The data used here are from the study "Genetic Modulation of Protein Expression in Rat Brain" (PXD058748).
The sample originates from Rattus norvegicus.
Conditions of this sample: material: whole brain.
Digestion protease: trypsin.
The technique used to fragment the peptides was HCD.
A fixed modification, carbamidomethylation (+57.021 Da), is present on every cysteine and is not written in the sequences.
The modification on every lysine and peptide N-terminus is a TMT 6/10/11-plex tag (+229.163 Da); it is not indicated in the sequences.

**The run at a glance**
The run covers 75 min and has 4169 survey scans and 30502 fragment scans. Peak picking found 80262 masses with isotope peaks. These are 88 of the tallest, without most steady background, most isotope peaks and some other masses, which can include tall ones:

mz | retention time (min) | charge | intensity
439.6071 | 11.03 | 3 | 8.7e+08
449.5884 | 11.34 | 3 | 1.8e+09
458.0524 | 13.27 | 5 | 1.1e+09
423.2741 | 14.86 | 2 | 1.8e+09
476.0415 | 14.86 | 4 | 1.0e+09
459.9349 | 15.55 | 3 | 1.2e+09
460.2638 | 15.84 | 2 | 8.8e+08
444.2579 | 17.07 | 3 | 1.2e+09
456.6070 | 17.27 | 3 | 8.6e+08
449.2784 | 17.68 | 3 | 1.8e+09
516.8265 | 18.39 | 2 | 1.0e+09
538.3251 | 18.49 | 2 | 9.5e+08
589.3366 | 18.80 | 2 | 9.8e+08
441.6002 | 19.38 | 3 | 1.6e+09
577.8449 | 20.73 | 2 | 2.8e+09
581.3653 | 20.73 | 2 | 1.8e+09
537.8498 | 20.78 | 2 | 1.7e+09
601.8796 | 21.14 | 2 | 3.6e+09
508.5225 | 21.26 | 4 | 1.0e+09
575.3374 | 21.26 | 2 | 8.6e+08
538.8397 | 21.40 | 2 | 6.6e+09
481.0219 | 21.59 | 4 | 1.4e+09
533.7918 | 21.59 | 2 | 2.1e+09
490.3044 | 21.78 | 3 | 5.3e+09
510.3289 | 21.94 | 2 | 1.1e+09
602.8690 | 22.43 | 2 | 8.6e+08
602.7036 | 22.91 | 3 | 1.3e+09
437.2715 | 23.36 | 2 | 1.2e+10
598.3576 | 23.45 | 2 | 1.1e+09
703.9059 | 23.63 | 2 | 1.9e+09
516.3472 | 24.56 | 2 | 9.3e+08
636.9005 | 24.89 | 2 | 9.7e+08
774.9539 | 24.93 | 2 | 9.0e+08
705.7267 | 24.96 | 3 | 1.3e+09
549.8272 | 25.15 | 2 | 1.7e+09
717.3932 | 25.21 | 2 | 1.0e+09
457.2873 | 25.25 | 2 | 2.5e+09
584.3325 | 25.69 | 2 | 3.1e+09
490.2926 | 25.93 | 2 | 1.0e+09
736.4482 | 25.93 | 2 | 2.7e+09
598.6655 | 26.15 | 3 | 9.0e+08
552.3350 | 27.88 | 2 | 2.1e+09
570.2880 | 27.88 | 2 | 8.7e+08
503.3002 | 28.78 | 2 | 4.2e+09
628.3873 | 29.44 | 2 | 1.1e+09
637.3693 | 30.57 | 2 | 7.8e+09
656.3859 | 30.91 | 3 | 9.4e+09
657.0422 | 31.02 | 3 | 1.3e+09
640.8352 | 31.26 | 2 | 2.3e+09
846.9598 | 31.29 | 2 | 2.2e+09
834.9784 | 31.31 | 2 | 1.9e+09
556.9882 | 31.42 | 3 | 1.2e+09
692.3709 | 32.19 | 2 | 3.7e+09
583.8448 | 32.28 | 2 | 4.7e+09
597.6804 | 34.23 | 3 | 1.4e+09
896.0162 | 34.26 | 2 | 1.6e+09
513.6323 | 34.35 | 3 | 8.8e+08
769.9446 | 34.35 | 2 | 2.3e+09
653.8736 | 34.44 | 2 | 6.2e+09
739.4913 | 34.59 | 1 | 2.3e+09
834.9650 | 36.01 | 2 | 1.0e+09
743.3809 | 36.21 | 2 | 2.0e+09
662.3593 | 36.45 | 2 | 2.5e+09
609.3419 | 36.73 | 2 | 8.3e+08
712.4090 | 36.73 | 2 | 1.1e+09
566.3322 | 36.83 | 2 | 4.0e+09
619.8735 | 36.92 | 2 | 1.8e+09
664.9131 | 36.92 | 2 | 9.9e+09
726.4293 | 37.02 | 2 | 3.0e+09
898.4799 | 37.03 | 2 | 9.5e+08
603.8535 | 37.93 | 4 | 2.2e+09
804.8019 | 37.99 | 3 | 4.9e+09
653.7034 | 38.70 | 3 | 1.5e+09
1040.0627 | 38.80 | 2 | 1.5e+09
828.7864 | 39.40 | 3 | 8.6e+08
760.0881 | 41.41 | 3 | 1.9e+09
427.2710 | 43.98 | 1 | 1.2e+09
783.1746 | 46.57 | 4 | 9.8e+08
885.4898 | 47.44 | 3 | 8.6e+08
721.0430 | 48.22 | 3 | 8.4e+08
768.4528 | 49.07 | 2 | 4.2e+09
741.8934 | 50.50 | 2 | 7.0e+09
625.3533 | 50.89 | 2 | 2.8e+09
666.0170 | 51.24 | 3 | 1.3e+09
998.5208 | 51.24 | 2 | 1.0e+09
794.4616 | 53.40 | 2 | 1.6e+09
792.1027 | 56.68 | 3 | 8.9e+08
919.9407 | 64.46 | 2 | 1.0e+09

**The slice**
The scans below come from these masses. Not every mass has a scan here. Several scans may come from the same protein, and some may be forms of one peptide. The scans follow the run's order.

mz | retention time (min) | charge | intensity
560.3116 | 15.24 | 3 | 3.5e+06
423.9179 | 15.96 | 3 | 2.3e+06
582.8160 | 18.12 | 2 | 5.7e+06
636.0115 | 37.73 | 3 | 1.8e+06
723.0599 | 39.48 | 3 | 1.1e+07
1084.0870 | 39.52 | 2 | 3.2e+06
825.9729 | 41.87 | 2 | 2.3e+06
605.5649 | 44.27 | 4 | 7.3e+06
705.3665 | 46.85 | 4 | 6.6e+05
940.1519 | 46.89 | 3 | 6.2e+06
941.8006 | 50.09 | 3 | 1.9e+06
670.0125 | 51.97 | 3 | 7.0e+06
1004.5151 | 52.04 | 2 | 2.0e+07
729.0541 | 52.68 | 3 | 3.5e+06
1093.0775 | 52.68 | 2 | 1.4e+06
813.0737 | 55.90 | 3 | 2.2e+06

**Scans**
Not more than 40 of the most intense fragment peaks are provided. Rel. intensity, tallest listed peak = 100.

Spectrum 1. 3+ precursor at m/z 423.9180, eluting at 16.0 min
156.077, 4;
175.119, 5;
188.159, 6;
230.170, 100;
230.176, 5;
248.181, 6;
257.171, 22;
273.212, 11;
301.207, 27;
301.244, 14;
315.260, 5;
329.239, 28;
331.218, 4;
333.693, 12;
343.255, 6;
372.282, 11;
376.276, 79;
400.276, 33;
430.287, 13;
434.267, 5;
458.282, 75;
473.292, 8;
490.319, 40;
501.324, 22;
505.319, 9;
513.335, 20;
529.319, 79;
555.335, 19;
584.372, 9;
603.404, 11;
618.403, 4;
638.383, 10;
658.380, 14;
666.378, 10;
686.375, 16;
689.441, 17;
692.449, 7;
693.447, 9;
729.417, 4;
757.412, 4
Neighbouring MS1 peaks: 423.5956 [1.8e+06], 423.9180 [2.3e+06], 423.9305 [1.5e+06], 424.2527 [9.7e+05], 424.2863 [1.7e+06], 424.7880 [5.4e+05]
Ions assigned: 230.170 = tag ion, 376.276 = y1, 458.282 = b2, 329.239 = b1, 257.171 = y2^2+, 513.335 = y2, 555.335 = b3, 686.375 = b4, 301.244 = a1, 658.380 = a4, 430.287 = a2, 584.372 = y3, 729.417 = a5, 757.412 = b5
Call: VEPMAHK
Assignment confidence: confident, 99%
Source protein: Erythrocyte membrane protein band 4.1-like 2 (Epb41l2, A0A0G2K162)

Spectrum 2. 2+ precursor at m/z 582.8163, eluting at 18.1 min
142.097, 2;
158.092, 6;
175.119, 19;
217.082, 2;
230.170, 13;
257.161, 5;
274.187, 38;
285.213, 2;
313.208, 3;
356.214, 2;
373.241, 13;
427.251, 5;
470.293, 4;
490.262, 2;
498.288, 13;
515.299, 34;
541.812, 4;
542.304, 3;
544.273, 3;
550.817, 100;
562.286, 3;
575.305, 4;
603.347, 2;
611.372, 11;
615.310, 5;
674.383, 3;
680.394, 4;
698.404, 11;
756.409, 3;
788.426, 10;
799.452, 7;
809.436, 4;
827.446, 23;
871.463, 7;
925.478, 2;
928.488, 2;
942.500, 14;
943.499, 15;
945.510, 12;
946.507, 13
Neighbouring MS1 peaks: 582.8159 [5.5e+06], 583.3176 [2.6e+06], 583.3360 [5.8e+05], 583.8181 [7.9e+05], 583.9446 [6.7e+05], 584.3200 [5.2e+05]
Ions assigned: 550.817 = p-CH4SO^2+, 274.187 = y2, 827.446 = b6-CH4SO, 175.119 = y1, 498.288 = b3-CH4SO, 230.170 = tag ion, 698.404 = b5-CH4SO, 611.372 = b4-CH4SO, 788.426 = y7, 158.092 = y1-NH3, 257.161 = y2-NH3, 427.251 = b2-CH4SO, 544.273 = b3-H2O, 562.286 = b3, 674.383 = y6, 603.347 = y5, 490.262 = y4
Call: M[Oxidation]NALSEVR
Assignment confidence: confident, 99%
Source protein: Inositol polyphosphate-5-phosphatase F (Inpp5f, A0A8I5ZLP4)

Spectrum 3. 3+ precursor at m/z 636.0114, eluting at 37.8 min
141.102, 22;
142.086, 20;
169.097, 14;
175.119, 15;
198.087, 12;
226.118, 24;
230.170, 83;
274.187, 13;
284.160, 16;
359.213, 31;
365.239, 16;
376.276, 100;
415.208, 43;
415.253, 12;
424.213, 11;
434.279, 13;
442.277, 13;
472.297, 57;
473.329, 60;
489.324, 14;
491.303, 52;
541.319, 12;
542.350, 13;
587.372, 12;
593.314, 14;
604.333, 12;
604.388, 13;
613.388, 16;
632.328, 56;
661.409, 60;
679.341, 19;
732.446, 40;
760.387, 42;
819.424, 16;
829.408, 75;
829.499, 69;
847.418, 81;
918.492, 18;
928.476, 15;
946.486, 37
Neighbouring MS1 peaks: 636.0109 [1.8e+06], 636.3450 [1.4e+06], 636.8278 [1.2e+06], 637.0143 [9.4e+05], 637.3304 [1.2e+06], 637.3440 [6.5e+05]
Ions assigned: 376.276 = y1, 230.170 = tag ion, 847.418 = b5, 829.408 = b5-H2O, 829.499 = y6, 661.409 = y4, 472.297 = b2, 632.328 = b3, 491.303 = y2, 760.387 = b4, 732.446 = y5, 946.486 = b6, 359.213 = b1, 226.118 = int. PAG, 141.102 = int. PA-CO, 918.492 = a6, 819.424 = a5, 928.476 = b6-H2O, 169.097 = int. PA, 604.388 = y3, 604.333 = a3, 415.253 = y6^2+
Call: ELCQSVMPAGIDK
Assignment confidence: confident, 99%
Source protein: Nucleoporin 205 (Nup205, A0A8I5ZJ67)

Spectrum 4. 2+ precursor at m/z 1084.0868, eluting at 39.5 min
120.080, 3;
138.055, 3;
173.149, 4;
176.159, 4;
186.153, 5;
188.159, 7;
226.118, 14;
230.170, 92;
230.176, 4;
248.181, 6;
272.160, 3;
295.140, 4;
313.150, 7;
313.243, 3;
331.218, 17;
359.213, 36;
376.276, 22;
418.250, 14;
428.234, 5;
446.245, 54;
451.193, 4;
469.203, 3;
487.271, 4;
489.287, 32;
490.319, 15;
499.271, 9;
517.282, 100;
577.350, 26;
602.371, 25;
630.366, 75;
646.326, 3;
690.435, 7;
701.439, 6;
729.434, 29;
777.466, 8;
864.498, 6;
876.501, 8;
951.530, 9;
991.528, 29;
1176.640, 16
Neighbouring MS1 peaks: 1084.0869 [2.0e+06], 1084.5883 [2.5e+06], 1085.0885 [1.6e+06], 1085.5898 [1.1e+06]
Ions assigned: 517.282 = b3, 230.170 = tag ion, 630.366 = b4, 446.245 = b2, 359.213 = b1, 489.287 = a3, 729.434 = b5, 991.528 = b7, 577.350 = y3, 602.371 = a4, 376.276 = y1, 331.218 = a1, 1176.640 = y9, 490.319 = y2, 418.250 = a2, 226.118 = int. PQ, 951.530 = y7, 499.271 = b3-H2O, 777.466 = y5, 876.501 = b6, 313.150 = int. PQS, 690.435 = y4, 701.439 = a5, 864.498 = y6, 428.234 = b2-H2O, 295.140 = int. PQS-H2O, 120.080 = immonium F, 272.160 = int. SAL
Call: ESALVFDPQSSSISNK
Assignment confidence: confident, 99%
Source protein: Aminopeptidase N (Anpep, P15684)

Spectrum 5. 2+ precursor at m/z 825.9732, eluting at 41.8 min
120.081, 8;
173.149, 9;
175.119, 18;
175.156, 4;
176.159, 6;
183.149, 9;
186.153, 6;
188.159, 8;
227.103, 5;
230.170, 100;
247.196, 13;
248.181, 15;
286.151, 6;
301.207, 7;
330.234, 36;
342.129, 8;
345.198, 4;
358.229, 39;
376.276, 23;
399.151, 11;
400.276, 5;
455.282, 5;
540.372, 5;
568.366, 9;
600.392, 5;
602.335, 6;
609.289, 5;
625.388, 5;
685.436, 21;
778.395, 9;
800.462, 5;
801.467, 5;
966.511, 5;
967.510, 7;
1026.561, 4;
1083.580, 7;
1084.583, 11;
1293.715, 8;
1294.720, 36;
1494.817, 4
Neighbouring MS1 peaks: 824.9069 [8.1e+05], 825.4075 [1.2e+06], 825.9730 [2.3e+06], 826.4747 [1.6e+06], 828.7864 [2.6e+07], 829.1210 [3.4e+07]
Ions assigned: 230.170 = tag ion, 358.229 = b1, 330.234 = a1, 685.436 = y6, 175.119 = y1, 399.151 = int. GPED, 568.366 = b3, 342.129 = int. PED, 1293.715 = y12, 1083.580 = y10, 286.151 = y2-NH3, 455.282 = b2, 540.372 = a3, 800.462 = y7, 966.511 = b7, 625.388 = b4, 609.289 = int. PIGPED, 1026.561 = y9
Call: QPIGPEDVLGLQR
Assignment confidence: confident, 99%
Source protein: Protein unc-119 homolog A (Unc119, Q62885)

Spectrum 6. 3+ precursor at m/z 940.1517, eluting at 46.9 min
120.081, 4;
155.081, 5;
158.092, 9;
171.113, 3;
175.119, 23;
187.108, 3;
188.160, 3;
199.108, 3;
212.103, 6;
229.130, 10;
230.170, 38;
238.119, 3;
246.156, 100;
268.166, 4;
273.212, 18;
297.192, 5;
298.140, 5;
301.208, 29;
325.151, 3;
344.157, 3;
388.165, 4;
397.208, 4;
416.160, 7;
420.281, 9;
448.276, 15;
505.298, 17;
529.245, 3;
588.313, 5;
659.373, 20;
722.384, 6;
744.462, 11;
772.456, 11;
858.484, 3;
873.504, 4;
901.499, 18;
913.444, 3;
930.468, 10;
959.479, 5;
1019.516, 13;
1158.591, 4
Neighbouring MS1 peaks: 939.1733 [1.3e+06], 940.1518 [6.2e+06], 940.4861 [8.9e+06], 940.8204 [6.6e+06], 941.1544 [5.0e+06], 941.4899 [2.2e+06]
Ions assigned: 246.156 = y2, 230.170 = tag ion, 301.208 = b1, 175.119 = y1, 659.373 = b5, 273.212 = a1, 901.499 = b7, 505.298 = b3, 448.276 = b2, 1019.516 = y9, 772.456 = b6, 744.462 = a6, 229.130 = y2-NH3, 420.281 = a2, 158.092 = y1-NH3, 416.160 = int. PTGC, 722.384 = y6, 212.103 = int. GPG, 298.140 = int. PAE, 155.081 = int. GP, 588.313 = y10^2+, 959.479 = y17^2+, 873.504 = a7, 120.081 = immonium F, 397.208 = int. PGLE, 1158.591 = y10-NH3, 268.166 = int. PGL, 171.113 = int. GL, 529.245 = int. PTGCI, 199.108 = int. PT, 344.157 = y3-NH3
Call: AFGPGLEPTGCIVDRPAEFTIDAR
Assignment confidence: fairly confident, 90%
Source protein: Filamin-C (Flnc, D3ZHA0)

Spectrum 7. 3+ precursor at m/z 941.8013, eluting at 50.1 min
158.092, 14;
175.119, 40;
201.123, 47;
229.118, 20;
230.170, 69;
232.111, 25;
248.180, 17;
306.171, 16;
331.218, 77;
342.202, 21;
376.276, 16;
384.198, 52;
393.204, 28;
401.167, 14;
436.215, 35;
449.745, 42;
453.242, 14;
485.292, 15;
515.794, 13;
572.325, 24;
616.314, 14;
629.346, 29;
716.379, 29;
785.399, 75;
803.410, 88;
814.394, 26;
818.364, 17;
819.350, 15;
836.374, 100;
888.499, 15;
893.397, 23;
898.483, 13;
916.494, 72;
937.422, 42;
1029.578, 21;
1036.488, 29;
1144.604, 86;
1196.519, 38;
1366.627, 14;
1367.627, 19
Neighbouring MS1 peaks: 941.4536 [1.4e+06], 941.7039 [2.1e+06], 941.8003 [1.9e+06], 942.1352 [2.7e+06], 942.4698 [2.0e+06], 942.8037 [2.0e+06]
Ions assigned: 836.374 = y8, 803.410 = b7, 1144.604 = b10, 331.218 = b1, 785.399 = b7-H2O, 916.494 = b8, 230.170 = tag ion, 201.123 = int. SL, 937.422 = y9, 175.119 = y1, 1196.519 = y11, 436.215 = y4, 629.346 = b5, 716.379 = b6, 1036.488 = y10, 572.325 = b4, 342.202 = int. LLD, 1029.578 = b9, 229.118 = int. LD, 1367.627 = y13 iso1, 818.364 = y8-H2O, 888.499 = a8, 819.350 = y8-NH3, 485.292 = b3, 158.092 = y1-NH3, 1366.627 = y13, 401.167 = int. PSSE, 898.483 = b8-H2O
Call: TPGSGSSLLDLEAGLCVTPSSESSSR
Assignment confidence: confident, 99%
Source protein: Inositol polyphosphate-5-phosphatase F (Inpp5f, A0A8I5ZLP4)

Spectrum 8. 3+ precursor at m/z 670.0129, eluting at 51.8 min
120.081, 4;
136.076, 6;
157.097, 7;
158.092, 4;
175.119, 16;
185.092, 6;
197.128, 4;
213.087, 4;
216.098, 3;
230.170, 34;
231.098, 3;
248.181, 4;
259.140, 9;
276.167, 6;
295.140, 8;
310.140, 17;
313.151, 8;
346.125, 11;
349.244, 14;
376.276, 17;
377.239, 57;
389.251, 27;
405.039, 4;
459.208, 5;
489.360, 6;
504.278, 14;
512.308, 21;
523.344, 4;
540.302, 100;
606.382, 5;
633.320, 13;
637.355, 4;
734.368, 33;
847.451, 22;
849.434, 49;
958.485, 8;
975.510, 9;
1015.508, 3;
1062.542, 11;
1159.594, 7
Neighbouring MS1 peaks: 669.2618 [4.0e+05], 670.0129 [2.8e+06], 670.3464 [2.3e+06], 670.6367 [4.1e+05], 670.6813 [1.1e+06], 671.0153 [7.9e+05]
Ions assigned: 540.302 = b2, 377.239 = b1, 849.434 = b5, 230.170 = tag ion, 734.368 = y6, 389.251 = y3, 847.451 = y7, 512.308 = a2, 310.140 = int. PPD, 175.119 = y1, 349.244 = a1, 504.278 = y4, 633.320 = y5, 346.125 = int. TED, 1062.542 = y9, 259.140 = y2-NH3, 975.510 = y8, 958.485 = y8-NH3, 295.140 = int. PSQ-H2O, 313.151 = int. PSQ, 1159.594 = y10, 157.097 = int. PS-CO, 136.076 = immonium Y, 276.167 = y2, 185.092 = int. PS, 459.208 = int. LTED, 637.355 = b3, 120.081 = immonium F, 158.092 = y1-NH3, 213.087 = int. PD, 231.098 = int. TE, 1015.508 = b7-H2O, 216.098 = int. SQ
Call: FYPPDPSQLTEDITR
Assignment confidence: confident, 99%
Source protein: Erythrocyte membrane protein band 4.1-like 2 (Epb41l2, A0A0G2K162)

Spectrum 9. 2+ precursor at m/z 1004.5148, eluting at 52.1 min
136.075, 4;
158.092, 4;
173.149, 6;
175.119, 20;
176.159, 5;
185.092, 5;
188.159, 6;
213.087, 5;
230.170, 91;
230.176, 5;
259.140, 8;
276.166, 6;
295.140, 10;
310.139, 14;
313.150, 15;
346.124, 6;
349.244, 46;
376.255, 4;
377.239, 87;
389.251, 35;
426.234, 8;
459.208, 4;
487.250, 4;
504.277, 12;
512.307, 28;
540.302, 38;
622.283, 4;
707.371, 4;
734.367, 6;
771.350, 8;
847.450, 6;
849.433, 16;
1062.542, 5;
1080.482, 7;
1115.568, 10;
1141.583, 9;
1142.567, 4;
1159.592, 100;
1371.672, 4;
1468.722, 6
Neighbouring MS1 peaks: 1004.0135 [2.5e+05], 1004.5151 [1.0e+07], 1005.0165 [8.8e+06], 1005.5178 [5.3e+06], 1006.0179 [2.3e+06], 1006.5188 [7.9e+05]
The same neutral mass as scan 8, in a different charge state and at about the same time. Recurring here: that scan's y1, y2, y3, y4, y6, y7, y9 and y10.
Ions assigned: 1159.592 = y10, 230.170 = tag ion, 377.239 = b1, 349.244 = a1, 540.302 = b2, 389.251 = y3, 512.307 = a2, 175.119 = y1, 849.433 = b5, 313.150 = int. PSQ, 310.139 = int. PPD, 504.277 = y4, 295.140 = int. PSQ-H2O, 1141.583 = y10-H2O, 426.234 = int. PSQL, 259.140 = y2-NH3, 1468.722 = y13, 734.367 = y6, 847.450 = y7, 276.166 = y2, 346.124 = int. TED, 1062.542 = y9, 213.087 = int. PD, 185.092 = int. PS, 1142.567 = y10-NH3, 1371.672 = y12, 622.283 = int. PPDPSQ, 136.075 = immonium Y, 158.092 = y1-NH3, 487.250 = y4-NH3, 459.208 = int. LTED
Call: FYPPDPSQLTEDITR
Assignment confidence: confident, 99%
Source protein: Erythrocyte membrane protein band 4.1-like 2 (Epb41l2, A0A0G2K162)

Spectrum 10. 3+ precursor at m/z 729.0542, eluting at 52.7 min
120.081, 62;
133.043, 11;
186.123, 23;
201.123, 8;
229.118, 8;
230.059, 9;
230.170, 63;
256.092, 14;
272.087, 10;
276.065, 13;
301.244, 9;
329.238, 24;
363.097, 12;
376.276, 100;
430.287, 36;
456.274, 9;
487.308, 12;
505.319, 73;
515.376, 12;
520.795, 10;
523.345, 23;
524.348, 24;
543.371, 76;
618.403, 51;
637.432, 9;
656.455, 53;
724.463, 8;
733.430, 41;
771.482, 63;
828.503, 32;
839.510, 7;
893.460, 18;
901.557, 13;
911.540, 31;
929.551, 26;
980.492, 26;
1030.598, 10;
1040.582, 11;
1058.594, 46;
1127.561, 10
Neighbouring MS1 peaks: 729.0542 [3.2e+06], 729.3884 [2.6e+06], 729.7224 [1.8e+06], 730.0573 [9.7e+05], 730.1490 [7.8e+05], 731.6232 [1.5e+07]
Ions assigned: 376.276 = y1, 543.371 = b3, 505.319 = y2, 230.170 = tag ion, 771.482 = b5, 120.081 = immonium F, 656.455 = b4, 618.403 = y3, 1058.594 = b8, 733.430 = y4, 430.287 = b2, 828.503 = b6, 911.540 = b7-H2O, 929.551 = b7, 980.492 = y6, 329.238 = b1, 893.460 = y5, 276.065 = int. CD, 901.557 = a7, 487.308 = y2-H2O, 515.376 = a3, 363.097 = int. SCD, 1040.582 = b8-H2O, 133.043 = immonium C(cam), 1127.561 = y7, 1030.598 = a8, 301.244 = a1, 229.118 = int. LD, 201.123 = int. LD-CO
Call: VTLLDGTEFSCDLEK
Assignment confidence: confident, 99%
Source protein: Erythrocyte membrane protein band 4.1-like 2 (Epb41l2, A0A0G2K162)

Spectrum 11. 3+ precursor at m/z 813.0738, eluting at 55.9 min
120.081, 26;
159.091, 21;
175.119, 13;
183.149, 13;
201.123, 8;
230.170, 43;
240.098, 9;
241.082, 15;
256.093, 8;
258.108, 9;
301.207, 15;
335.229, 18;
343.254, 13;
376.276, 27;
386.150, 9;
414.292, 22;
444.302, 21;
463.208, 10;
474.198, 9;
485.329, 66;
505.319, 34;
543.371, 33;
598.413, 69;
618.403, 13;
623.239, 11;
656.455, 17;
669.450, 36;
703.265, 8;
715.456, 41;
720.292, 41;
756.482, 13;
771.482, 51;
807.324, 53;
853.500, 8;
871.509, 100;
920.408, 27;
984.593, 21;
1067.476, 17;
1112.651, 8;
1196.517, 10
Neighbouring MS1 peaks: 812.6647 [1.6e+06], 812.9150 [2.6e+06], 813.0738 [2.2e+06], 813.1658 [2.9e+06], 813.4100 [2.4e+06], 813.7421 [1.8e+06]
Ions assigned: 871.509 = b7, 598.413 = b4, 485.329 = b3, 807.324 = y7, 230.170 = tag ion, 720.292 = y6, 669.450 = b5, 920.408 = y8, 120.081 = immonium F, 414.292 = b2, 984.593 = b8, 1067.476 = y9, 301.207 = b1, 756.482 = b6, 175.119 = y1, 623.239 = y5, 463.208 = y4, 1196.517 = y10, 386.150 = int. PCGA, 240.098 = int. QE-H2O, 258.108 = int. QE, 853.500 = b7-H2O, 201.123 = int. IS, 703.265 = y6-NH3, 1112.651 = b9
Call: AIAIASDLQEEFISPCGACR
Assignment confidence: confident, 99%
Source protein: Cytidine deaminase (Cda, A6ITH4)

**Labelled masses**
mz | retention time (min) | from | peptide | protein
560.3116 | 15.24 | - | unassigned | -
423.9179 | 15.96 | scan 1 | VEPMAHK | Epb41l2
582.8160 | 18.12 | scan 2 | M[Oxidation]NALSEVR | Inpp5f
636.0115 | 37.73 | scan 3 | ELCQSVMPAGIDK | Nup205
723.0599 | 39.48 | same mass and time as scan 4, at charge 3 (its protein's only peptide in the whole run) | ESALVFDPQSSSISNK | Anpep (rests on one peptide)
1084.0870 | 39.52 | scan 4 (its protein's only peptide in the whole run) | ESALVFDPQSSSISNK | Anpep (rests on one peptide)
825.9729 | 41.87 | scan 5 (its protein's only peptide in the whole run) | QPIGPEDVLGLQR | Unc119 (rests on one peptide)
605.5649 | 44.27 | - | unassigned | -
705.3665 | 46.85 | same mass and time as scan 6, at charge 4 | AFGPGLEPTGCIVDRPAEFTIDAR | Flnc
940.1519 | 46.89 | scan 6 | AFGPGLEPTGCIVDRPAEFTIDAR | Flnc
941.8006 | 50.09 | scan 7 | TPGSGSSLLDLEAGLCVTPSSESSSR | Inpp5f
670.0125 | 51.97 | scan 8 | FYPPDPSQLTEDITR | Epb41l2
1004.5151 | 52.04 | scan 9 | FYPPDPSQLTEDITR | Epb41l2
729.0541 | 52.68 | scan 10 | VTLLDGTEFSCDLEK | Epb41l2
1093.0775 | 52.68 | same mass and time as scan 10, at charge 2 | VTLLDGTEFSCDLEK | Epb41l2
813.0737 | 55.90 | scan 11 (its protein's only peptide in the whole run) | AIAIASDLQEEFISPCGACR | Cda (rests on one peptide)

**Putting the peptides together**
- Scans 1, 8, 9 and 10: 3 peptides of Erythrocyte membrane protein band 4.1-like 2 (Epb41l2, A0A0G2K162). These scans cover residues 217-231, 291-305 and 770-776 of its 1048 residues.
- Scans 2 and 7: 2 peptides of Inositol polyphosphate-5-phosphatase F (Inpp5f, A0A8I5ZLP4). These scans cover residues 981-988 and 1049-1074 of its 1140 residues.